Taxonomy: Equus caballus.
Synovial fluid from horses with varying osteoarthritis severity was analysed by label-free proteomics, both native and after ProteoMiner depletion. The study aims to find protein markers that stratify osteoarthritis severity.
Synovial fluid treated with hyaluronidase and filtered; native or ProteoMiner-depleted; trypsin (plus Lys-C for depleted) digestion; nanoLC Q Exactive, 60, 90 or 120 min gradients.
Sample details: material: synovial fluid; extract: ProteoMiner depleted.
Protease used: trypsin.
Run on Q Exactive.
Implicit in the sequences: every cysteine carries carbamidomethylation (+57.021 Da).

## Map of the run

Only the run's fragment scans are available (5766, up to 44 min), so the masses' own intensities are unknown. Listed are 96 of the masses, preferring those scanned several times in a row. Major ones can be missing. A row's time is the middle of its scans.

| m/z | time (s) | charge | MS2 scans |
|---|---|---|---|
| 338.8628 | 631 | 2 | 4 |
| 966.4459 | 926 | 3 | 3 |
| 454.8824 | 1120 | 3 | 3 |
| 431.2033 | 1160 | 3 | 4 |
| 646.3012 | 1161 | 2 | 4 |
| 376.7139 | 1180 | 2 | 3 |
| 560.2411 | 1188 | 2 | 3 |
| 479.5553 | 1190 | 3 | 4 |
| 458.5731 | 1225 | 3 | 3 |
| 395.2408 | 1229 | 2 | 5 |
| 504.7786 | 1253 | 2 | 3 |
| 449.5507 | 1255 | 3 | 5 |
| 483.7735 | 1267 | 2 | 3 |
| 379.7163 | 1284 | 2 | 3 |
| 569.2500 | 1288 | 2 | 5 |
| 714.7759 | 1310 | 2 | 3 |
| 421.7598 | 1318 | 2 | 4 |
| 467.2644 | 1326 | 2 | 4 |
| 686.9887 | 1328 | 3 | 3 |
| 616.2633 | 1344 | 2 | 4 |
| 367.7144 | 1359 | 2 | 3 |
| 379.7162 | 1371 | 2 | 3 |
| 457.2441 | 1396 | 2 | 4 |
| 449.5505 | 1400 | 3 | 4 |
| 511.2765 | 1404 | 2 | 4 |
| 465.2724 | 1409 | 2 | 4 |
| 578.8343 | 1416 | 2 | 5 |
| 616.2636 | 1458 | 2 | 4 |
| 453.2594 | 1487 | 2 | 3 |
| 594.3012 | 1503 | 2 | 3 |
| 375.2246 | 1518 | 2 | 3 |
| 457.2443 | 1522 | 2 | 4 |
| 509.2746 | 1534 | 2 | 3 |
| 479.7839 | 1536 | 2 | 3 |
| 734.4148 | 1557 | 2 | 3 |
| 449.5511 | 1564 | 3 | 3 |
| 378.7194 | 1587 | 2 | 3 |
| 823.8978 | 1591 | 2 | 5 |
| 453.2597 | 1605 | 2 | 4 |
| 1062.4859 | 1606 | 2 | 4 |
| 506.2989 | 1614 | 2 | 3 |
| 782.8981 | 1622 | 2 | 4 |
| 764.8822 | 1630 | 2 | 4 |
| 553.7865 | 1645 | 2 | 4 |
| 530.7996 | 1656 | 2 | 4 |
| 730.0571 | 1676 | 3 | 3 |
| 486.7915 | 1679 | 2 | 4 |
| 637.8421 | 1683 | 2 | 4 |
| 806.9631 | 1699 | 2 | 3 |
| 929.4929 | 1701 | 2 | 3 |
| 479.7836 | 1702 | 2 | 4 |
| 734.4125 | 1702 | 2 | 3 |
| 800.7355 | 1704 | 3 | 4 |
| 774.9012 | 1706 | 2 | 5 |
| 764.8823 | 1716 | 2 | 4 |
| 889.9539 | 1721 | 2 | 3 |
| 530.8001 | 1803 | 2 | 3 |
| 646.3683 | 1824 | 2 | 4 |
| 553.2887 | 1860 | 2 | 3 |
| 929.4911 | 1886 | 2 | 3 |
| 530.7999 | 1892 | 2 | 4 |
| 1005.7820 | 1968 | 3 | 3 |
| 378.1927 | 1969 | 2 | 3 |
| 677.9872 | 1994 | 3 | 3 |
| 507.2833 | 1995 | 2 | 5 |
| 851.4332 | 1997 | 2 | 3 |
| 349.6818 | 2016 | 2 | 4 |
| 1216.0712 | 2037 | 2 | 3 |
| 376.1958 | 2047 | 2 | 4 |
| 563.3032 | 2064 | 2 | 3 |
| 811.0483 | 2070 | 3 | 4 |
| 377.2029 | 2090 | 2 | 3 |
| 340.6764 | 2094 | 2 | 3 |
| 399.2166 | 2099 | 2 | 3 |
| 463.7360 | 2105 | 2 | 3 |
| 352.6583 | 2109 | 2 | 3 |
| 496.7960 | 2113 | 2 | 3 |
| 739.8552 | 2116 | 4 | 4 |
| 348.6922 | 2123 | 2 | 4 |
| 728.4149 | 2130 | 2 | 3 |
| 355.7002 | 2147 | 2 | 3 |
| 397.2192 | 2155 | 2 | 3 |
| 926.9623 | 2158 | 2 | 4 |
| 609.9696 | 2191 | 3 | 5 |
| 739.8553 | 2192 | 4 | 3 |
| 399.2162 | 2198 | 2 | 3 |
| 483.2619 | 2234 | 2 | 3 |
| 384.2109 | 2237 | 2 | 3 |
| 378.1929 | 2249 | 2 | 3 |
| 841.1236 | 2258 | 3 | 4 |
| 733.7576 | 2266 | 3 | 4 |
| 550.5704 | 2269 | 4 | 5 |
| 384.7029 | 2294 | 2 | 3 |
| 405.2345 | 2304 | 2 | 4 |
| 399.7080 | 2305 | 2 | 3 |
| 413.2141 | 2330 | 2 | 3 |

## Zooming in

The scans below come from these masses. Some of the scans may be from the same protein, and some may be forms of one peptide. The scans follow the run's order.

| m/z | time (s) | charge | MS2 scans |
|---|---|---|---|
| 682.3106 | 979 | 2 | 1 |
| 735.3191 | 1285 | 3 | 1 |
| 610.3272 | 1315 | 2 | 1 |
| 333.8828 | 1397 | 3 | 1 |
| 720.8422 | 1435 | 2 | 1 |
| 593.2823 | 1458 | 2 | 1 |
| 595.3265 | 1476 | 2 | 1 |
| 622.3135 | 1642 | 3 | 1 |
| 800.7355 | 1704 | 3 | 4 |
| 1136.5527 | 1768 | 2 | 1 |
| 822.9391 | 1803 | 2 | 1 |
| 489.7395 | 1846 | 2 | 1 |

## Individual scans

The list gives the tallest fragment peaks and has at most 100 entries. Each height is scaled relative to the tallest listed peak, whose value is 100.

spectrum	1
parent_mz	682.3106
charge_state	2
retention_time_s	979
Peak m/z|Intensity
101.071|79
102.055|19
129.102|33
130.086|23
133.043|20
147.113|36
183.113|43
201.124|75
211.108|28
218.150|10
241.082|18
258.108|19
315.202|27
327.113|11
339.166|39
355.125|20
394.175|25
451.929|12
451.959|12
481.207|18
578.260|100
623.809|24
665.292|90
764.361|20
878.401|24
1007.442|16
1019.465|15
First choice: EVQENVSPSCSK
Confidence: very high, 99%
Annotated peaks: 101.07 imm. Q | 102.06 a1+ | 129.10 y1-H2O+ | 130.09 y1-NH3+ | 133.04 imm. C(cam) | 147.11 y1+ | 201.12 a2+ | 211.11 b2-H2O+ | 258.11 int QE | 339.17 b3-H2O+ | 394.18 y3+ | 481.21 y4+ | 578.26 y5+ | 665.29 y6+ | 764.36 y7+ | 878.40 y8+ | 1007.44 y9+

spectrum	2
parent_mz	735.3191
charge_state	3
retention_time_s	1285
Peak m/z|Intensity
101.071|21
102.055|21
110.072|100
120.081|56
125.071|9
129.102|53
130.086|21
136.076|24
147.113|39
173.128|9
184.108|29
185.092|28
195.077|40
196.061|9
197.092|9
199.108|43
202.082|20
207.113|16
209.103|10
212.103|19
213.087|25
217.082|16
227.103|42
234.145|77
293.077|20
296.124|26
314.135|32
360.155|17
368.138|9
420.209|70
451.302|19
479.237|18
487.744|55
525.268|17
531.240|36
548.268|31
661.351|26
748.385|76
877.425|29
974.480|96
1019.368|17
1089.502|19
First choice: NPDDSNHSFTDPESLQGESK
Confidence: very high, 99%
Annotated peaks: 101.07 imm. Q | 102.06 imm. E | 110.07 imm. H | 120.08 imm. F | 129.10 y1-H2O+ | 130.09 y1-NH3+ | 147.11 y1+ | 184.11 a2+ | 185.09 int PD-CO | 195.08 b2-NH3+ | 199.11 int PE-CO | 202.08 int SN | 212.10 b2+ | 213.09 int PD | 217.08 int TD | 227.10 int PE | 234.15 y2+ | 296.12 int TDP-H2O | 314.14 int TDP | 420.21 y4+ | 487.74 y9++ | 531.24 y5-NH3+ | 548.27 y5+ | 661.35 y6+ | 748.39 y7+ | 877.43 y8+ | 974.48 y9+ | 1089.50 y10+

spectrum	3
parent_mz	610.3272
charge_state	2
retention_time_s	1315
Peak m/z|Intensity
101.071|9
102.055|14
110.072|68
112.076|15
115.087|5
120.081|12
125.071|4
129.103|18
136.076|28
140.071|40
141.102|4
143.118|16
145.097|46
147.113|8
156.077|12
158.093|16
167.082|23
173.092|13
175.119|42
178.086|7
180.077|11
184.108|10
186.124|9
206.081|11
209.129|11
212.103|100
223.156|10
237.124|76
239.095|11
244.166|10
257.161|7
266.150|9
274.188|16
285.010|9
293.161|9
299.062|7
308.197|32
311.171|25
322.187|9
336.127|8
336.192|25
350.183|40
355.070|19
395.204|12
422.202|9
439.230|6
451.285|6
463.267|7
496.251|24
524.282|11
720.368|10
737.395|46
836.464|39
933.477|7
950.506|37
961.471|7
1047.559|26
First choice: TAPNVQLTGYR
Confidence: very high, 99%
Annotated peaks: 101.07 imm. Q | 136.08 imm. Y | 145.10 a2+ | 158.09 y1-NH3+ | 173.09 b2+ | 175.12 y1+ | 311.17 int PNV | 395.20 y3+ | 439.23 int PNVQ | 496.25 y4+ | 524.28 y9++ | 720.37 y6-NH3+ | 737.40 y6+ | 836.46 y7+ | 933.48 y8-NH3+ | 950.51 y8+ | 1047.56 y9+

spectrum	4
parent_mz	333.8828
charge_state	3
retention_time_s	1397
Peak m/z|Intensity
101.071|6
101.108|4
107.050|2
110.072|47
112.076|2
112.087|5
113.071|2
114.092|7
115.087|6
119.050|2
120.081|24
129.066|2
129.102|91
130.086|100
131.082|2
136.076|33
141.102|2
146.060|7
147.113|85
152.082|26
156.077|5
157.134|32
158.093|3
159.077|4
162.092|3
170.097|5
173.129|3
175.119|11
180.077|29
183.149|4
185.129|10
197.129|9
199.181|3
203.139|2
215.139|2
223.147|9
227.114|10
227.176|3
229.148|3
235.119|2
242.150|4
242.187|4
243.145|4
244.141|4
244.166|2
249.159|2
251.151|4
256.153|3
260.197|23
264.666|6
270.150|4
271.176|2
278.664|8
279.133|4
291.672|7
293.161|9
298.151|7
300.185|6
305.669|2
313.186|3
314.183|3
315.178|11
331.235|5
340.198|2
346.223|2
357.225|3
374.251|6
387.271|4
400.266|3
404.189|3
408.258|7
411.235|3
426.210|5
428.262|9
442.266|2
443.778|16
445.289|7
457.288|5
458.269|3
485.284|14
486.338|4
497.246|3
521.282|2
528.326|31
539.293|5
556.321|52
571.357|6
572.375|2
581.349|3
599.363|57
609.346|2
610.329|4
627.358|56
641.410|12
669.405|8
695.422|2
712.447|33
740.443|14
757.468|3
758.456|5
First choice: LASRLQALK
Confidence: very high, 99%
Annotated peaks: 101.07 imm. Q | 101.11 imm. K | 112.09 imm. R-NH3 | 129.10 y1-H2O+ | 130.09 y1-NH3+ | 147.11 y1+ | 157.13 a2+ | 185.13 b2+ | 242.19 y2-H2O+ | 244.17 a3+ | 260.20 y2+ | 271.18 b5++ | 313.19 int LQA | 315.18 int ASR | 331.24 y3+ | 357.23 int SRL | 400.27 a4+ | 408.26 y7++ | 411.24 b4-NH3+ | 428.26 b4+ | 442.27 y4-NH3+ | 443.78 y8++ | 485.28 int SRLQ | 572.38 y5+ | 641.41 a6+ | 669.41 b6+ | 712.45 a7+ | 740.44 b7+

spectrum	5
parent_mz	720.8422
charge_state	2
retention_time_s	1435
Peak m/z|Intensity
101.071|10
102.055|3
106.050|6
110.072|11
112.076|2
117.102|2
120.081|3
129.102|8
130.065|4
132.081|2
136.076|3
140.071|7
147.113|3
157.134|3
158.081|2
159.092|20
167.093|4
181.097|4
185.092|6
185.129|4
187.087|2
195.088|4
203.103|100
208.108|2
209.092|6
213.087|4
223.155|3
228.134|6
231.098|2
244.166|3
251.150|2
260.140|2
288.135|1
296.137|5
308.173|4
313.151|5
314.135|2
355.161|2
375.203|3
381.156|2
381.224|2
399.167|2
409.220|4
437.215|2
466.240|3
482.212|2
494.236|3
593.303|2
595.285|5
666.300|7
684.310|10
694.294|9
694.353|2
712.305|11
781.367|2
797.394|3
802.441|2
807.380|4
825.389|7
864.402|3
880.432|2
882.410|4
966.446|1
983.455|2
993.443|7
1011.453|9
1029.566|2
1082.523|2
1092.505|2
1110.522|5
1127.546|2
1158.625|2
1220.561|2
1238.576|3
First choice: ETWTGHIGEVQPS
Confidence: very high, 99%
Annotated peaks: 101.07 imm. Q | 102.06 a1+ | 106.05 y1+ | 110.07 imm. H | 159.09 imm. W | 167.09 int GH-CO | 185.09 y2-H2O+ | 195.09 int GH | 203.10 y2+ | 213.09 b2-H2O+ | 223.16 int HI-CO | 228.13 int VQ | 231.10 b2+ | 251.15 int HI | 260.14 int TW-CO | 288.14 int TW | 296.14 int TGH | 308.17 int GHI | 313.15 y3-H2O+ | 314.14 y3-NH3+ | 399.17 b3-H2O+ | 409.22 int TGHI | 437.22 int HIGE | 482.21 int WTGH | 684.31 a6+ | 694.29 b6-H2O+ | 712.31 b6+ | 797.39 a7+ | 807.38 b7-H2O+ | 825.39 b7+ | 864.40 b8-H2O+ | 882.41 b8+ | 983.46 a9+ | 993.44 b9-H2O+ | 1011.45 b9+ | 1082.52 a10+ | 1092.51 b10-H2O+ | 1110.52 b10+ | 1220.56 b11-H2O+ | 1238.58 b11+

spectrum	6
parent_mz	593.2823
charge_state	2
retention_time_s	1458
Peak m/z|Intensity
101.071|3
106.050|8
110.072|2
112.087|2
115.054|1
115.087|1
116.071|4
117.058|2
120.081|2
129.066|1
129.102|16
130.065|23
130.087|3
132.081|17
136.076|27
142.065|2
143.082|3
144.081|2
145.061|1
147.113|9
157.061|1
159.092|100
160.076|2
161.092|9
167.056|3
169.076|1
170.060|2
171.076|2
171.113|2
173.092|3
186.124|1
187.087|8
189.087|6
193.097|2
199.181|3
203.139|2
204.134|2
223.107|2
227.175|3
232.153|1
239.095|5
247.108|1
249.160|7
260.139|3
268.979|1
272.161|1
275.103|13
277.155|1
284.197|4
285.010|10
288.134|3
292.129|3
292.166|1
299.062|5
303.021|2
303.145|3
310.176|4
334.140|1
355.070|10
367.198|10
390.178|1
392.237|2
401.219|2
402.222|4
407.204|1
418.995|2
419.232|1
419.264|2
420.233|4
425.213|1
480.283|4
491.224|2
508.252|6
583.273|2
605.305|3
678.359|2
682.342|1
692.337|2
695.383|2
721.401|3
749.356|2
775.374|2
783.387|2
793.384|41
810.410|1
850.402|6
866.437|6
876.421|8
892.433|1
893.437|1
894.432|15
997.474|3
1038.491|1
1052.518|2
First choice: TSYRIGDTWS
Confidence: very high, 99%
Annotated peaks: 106.05 y1+ | 112.09 imm. R-NH3 | 136.08 imm. Y | 159.09 imm. W | 161.09 a2+ | 171.08 b2-H2O+ | 171.11 int IG | 189.09 b2+ | 260.14 int TW-CO | 288.13 int TW | 292.13 y2+ | 334.14 b3-H2O+ | 407.20 int SYR | 491.22 b4-NH3+ | 508.25 b4+ | 678.36 b6+ | 775.37 b7-H2O+ | 793.38 b7+ | 866.44 a8+ | 876.42 b8-H2O+ | 894.43 b8+ | 997.47 y8+

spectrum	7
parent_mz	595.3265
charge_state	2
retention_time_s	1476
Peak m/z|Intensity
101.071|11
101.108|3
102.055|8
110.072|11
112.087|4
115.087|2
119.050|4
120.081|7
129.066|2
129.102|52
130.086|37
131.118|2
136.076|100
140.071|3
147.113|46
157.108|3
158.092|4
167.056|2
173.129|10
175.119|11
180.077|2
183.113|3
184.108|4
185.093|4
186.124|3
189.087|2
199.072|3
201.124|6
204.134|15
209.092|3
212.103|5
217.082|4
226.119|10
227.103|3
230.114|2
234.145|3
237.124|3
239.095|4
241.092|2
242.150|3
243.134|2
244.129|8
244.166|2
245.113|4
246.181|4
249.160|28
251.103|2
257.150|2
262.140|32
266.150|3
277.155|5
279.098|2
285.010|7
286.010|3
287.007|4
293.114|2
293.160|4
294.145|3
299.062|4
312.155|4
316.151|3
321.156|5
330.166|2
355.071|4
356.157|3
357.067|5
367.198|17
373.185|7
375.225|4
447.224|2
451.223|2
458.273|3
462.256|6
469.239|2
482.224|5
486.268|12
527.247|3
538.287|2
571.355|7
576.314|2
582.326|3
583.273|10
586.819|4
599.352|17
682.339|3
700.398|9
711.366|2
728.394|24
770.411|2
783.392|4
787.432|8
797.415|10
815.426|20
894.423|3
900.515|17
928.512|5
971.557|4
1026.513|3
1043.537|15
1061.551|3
First choice: RSELLESLDK
Confidence: very high, 99%
Annotated peaks: 101.11 imm. K | 102.06 imm. E | 112.09 imm. R-NH3 | 129.10 y1-H2O+ | 130.09 y1-NH3+ | 147.11 y1+ | 244.13 y2-H2O+ | 245.11 y2-NH3+ | 262.14 y2+ | 312.16 int SEL-H2O | 316.15 int SLD | 330.17 int SEL | 356.16 b3-NH3+ | 373.19 b3+ | 375.23 y3+ | 458.27 a4+ | 462.26 y4+ | 469.24 b4-NH3+ | 486.27 b4+ | 571.36 a5+ | 582.33 b5-NH3+ | 599.35 b5+ | 700.40 a6+ | 711.37 b6-NH3+ | 728.39 b6+ | 787.43 a7+ | 797.42 b7-H2O+ | 815.43 b7+ | 900.52 a8+ | 928.51 b8+ | 1026.51 b9-NH3+ | 1043.54 b9+
Probable second peptide in the scan: YLQTVTDYGK, charge 2, m/z 594.30; its peaks: 204.13 y2+ | 277.16 b2+ | 367.20 y3+ | 482.22 y4+ | 583.27 y5+ | 682.34 y6+ | 783.39 y7+

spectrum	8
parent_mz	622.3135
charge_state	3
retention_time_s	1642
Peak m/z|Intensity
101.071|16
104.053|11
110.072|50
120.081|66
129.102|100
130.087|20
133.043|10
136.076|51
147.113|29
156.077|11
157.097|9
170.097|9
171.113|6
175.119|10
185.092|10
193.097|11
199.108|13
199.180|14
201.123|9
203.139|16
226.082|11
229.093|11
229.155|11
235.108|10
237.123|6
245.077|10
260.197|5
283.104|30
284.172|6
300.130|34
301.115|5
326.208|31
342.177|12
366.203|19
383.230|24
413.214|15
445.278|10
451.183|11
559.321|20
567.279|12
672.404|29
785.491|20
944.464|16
First choice: ENGCFQSSGLLLNNAIK
Confidence: high, 90%
Annotated peaks: 101.07 imm. Q | 120.08 imm. F | 129.10 y1-H2O+ | 130.09 y1-NH3+ | 133.04 imm. C(cam) | 147.11 y1+ | 226.08 b2-H2O+ | 260.20 y2+ | 283.10 b3-H2O+ | 300.13 int NNA | 301.12 b3+ | 342.18 int LNN | 413.21 int LNNA | 445.28 y4+ | 559.32 y5+ | 672.40 y6+ | 785.49 y7+

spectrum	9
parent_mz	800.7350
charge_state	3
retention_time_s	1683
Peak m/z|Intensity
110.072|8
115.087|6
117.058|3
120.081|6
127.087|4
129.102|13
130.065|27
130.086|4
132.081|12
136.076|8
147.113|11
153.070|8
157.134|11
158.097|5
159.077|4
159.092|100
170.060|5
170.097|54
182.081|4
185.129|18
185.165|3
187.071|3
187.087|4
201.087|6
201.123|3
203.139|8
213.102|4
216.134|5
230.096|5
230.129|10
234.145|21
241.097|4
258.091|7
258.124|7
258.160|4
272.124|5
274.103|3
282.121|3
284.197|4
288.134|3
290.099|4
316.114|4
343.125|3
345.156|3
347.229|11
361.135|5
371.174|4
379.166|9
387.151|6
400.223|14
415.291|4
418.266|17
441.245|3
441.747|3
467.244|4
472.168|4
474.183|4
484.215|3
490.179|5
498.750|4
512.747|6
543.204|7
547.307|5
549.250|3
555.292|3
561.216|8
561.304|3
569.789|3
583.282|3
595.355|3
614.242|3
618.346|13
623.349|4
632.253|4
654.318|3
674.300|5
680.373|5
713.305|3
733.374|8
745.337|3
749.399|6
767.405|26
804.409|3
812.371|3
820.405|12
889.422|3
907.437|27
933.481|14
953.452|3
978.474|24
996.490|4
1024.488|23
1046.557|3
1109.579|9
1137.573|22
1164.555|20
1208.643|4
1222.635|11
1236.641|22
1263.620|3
First choice: LAVTTHGSPCLVWASSDAEALSK
Confidence: very high, 99%
Annotated peaks: 110.07 imm. H | 129.10 y1-H2O+ | 130.09 y1-NH3+ | 147.11 y1+ | 157.13 a2+ | 159.08 int AS | 159.09 imm. W | 185.13 b2+ | 187.07 int DA | 201.09 int AE | 201.12 y4-NH3++ | 216.13 y2-H2O+ | 230.10 int PC-CO | 230.13 int WA-CO | 234.15 y2+ | 258.09 int PC | 258.12 int WA | 272.12 int AEA | 274.10 int SDA | 282.12 int HGS | 284.20 b3+ | 290.10 int SSD | 316.11 int DAE | 345.16 int WAS | 347.23 y3+ | 361.14 int ASSD | 371.17 int PCL | 387.15 int DAEA | 418.27 y4+ | 512.75 b10++ | 547.31 y5+ | 595.36 a6+ | 618.35 y6+ | 623.35 b6+ | 680.37 b7+ | 733.37 y7+ | 749.40 b8-H2O+ | 767.41 b8+ | 820.41 y8+ | 889.42 y17++ | 907.44 y9+ | 978.47 y10+ | 996.49 a10+ | 1024.49 b10+ | 1109.58 a11+ | 1137.57 b11+ | 1164.56 y11+ | 1208.64 a12+ | 1236.64 b12+ | 1263.62 y12+

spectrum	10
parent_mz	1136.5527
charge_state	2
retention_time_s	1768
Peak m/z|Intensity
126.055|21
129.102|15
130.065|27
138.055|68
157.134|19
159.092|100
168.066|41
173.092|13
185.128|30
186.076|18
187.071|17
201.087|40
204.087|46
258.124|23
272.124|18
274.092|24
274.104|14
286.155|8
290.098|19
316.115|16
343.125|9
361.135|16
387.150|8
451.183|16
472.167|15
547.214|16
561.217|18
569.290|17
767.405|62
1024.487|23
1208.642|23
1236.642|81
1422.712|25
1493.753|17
Relative to scan 9, this peptide measures about 128.09 Da lighter. Recurring here: scan 9's b2+, b8+, b10+ and b12+.
First choice: LAVTTHGSPCLVWASSDAEALS
Confidence: high, 90%
Annotated peaks: 157.13 a2+ | 159.09 imm. W | 173.09 int AE-CO | 185.13 b2+ | 187.07 int DA | 201.09 int AE | 258.12 int WA | 272.12 int AEA | 274.10 int SDA | 286.16 int VW | 290.10 int SSD | 316.12 int DAE | 361.14 int ASSD | 387.15 int DAEA | 569.29 b11++ | 767.41 b8+ | 1024.49 b10+ | 1208.64 a12+ | 1236.64 b12+ | 1422.71 b13+ | 1493.75 b14+

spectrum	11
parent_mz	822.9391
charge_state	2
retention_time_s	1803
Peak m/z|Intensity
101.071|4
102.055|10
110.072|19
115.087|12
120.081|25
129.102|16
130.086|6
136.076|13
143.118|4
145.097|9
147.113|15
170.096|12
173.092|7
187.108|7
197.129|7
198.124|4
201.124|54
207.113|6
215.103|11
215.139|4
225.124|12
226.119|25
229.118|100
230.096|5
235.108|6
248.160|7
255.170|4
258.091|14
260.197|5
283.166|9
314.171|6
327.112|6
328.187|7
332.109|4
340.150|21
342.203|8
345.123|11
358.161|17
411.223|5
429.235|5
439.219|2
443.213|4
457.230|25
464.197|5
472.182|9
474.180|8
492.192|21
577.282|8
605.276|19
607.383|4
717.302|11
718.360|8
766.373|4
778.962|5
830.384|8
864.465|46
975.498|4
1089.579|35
First choice: VELDVPQPCSFILK
Confidence: very high, 99%
Annotated peaks: 101.07 imm. Q | 102.06 imm. E | 120.08 imm. F | 129.10 y1-H2O+ | 130.09 y1-NH3+ | 147.11 y1+ | 187.11 int DV-CO | 197.13 int VP | 198.12 int PQ-CO | 201.12 a2+ | 207.11 int SF-CO | 215.10 int DV | 226.12 int PQ | 229.12 b2+ | 230.10 int PC-CO | 235.11 int SF | 258.09 int PC | 260.20 y2+ | 327.11 int PCS-H2O | 328.19 int LDV | 340.15 int ELD-H2O | 342.20 b3+ | 345.12 int PCS | 358.16 int ELD | 429.24 a4+ | 439.22 b4-H2O+ | 457.23 b4+ | 492.19 int PCSF | 605.28 int PCSFI | 607.38 y5+ | 717.30 int PQPCSF | 718.36 int PCSFIL | 864.47 y7+ | 975.50 y8-NH3+ | 1089.58 y9+

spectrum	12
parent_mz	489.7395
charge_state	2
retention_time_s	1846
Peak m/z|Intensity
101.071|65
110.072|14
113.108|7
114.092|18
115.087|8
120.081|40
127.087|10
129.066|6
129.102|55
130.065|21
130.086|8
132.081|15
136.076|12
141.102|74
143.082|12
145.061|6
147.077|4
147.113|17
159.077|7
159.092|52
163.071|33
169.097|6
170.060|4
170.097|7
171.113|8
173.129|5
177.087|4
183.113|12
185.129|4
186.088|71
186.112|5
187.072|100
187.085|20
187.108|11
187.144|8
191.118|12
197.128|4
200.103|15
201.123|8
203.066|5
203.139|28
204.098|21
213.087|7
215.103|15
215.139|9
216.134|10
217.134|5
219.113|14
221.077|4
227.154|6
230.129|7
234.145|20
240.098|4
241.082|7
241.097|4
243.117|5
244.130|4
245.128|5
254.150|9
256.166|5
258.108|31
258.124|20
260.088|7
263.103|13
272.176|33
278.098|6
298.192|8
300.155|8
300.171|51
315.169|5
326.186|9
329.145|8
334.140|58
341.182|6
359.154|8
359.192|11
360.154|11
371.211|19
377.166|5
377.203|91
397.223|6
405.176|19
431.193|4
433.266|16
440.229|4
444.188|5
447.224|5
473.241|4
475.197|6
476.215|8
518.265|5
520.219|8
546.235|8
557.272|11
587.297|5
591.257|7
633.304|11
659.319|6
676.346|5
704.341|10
First choice: LWAFDAAQG
Confidence: very high, 98%
Annotated peaks: 101.07 imm. Q | 120.08 imm. F | 159.09 imm. W | 186.09 y2-H2O+ | 187.07 y2-NH3+ | 204.10 y2+ | 258.11 y3-NH3+ | 272.18 a2+ | 300.17 b2+ | 329.15 y4-NH3+ | 334.14 int AFD | 371.21 b3+ | 405.18 int AFDA | 520.22 int WAFD | 633.30 b5+ | 676.35 a6+ | 704.34 b6+

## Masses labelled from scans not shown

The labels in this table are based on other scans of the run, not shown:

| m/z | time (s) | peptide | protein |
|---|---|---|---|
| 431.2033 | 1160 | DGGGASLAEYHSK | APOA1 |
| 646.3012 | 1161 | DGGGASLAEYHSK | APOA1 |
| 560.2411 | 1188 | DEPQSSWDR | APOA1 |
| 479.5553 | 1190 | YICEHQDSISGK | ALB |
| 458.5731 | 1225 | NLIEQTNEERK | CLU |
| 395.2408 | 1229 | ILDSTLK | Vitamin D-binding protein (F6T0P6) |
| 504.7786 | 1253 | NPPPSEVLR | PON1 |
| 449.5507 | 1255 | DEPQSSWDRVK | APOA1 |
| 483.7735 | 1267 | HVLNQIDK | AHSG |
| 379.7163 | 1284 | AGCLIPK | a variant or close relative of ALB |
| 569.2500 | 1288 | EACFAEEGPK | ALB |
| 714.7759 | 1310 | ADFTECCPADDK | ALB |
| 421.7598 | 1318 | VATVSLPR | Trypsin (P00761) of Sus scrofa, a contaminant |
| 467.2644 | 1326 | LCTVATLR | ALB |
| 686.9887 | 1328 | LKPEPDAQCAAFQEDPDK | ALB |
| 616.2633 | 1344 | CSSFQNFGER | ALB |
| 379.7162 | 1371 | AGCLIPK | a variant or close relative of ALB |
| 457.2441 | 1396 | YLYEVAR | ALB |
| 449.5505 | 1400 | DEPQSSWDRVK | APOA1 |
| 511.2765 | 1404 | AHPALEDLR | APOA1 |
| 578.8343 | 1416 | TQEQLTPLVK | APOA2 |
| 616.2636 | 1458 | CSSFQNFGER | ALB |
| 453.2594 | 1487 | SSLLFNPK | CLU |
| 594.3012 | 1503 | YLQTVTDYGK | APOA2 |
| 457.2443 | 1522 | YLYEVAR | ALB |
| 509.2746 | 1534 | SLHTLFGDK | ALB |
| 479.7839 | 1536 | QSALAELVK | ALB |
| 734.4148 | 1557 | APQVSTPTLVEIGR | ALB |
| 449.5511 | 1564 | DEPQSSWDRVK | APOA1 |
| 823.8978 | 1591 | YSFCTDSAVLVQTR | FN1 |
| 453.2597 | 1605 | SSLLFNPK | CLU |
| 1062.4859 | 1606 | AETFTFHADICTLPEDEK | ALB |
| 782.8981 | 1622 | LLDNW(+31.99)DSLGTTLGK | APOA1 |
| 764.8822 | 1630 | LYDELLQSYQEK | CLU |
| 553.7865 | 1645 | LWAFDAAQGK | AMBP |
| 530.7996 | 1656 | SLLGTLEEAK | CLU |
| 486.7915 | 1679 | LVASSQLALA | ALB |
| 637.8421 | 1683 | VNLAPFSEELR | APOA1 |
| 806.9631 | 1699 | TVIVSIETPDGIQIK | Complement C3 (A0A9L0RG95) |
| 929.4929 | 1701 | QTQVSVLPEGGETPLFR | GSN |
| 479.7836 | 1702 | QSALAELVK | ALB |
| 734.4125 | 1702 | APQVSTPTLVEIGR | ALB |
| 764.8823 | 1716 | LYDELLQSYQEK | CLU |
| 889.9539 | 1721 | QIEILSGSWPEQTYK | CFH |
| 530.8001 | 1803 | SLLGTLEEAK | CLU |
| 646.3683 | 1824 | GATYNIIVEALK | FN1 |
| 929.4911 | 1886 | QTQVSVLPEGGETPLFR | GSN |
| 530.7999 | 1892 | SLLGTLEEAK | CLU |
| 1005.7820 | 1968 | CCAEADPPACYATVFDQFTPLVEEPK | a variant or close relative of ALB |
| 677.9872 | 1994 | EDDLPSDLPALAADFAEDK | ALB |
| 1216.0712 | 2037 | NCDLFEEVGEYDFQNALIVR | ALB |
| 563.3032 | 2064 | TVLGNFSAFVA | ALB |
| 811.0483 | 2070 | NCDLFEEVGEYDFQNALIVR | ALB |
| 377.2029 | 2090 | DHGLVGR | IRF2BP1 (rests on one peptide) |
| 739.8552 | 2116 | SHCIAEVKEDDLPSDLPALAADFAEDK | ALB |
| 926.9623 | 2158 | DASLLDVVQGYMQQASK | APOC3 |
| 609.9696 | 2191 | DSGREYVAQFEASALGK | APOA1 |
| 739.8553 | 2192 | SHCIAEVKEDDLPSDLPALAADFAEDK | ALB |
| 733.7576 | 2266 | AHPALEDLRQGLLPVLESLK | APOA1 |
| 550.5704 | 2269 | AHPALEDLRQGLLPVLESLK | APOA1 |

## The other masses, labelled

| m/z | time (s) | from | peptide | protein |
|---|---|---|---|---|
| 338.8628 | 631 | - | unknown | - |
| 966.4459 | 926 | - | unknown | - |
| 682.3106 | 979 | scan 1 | EVQENVSPSCSK | APOB |
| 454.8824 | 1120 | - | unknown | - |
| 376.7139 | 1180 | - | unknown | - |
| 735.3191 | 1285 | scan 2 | NPDDSNHSFTDPESLQGESK | SERPING1 |
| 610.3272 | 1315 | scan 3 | TAPNVQLTGYR | FN1 |
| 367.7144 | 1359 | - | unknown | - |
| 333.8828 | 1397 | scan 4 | LASRLQALK | APOA1 |
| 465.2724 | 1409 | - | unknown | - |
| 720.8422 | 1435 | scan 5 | ETWTGHIGEVQPS | Prothrombin (F7BFJ1) |
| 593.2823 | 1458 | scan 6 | TSYRIGDTWS | FN1 |
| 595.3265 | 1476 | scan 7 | RSELLESLDK | Pregnancy zone protein (F6REX3) |
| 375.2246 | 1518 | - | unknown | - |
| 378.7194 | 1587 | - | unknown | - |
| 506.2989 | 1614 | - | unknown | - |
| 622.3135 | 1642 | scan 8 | ENGCFQSSGLLLNNAIK | Pregnancy zone protein (F6REX3) |
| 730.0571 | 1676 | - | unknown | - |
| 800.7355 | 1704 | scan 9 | LAVTTHGSPCLVWASSDAEALSK | Prothrombin (F7BFJ1) |
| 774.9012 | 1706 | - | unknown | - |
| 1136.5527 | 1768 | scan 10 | LAVTTHGSPCLVWASSDAEALS | Prothrombin (F7BFJ1) |
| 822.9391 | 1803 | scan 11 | VELDVPQPCSFILK | APOB |
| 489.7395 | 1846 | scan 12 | LWAFDAAQG | AMBP |
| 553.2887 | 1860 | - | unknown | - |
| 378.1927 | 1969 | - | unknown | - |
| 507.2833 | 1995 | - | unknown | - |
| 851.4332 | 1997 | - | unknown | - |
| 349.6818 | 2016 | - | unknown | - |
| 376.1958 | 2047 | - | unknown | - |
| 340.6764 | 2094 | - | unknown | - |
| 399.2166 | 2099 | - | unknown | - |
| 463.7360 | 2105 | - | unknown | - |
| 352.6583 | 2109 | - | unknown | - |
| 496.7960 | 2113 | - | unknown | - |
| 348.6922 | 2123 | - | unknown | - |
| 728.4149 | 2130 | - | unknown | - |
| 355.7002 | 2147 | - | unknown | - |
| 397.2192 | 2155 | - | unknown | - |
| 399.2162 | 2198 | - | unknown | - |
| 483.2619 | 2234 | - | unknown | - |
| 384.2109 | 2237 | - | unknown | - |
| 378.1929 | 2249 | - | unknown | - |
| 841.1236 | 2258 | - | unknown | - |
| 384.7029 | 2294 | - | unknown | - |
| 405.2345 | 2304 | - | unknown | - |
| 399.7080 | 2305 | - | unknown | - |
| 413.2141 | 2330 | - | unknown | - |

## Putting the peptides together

- Scans 1 and 11: 2 peptides of Apolipoprotein B (APOB, A0A3Q2HRX3). These scans cover residues 25-36 and 75-88 of its 4562 residues.
- Scans 3 and 6: 2 peptides of Fibronectin (FN1, Q28377). These scans cover residues 238-247 and 1834-1844 of its 2477 residues.
- Scans 5, 9 and 10: 3 peptides of Prothrombin (F2, F7BFJ1). These scans cover residues 225-247 and 509-521 of its 622 residues.
- Scans 7 and 8: 2 peptides of Pregnancy zone protein (LOC100061763, F6REX3). These scans cover residues 1082-1098 and 1168-1177 of its 1477 residues.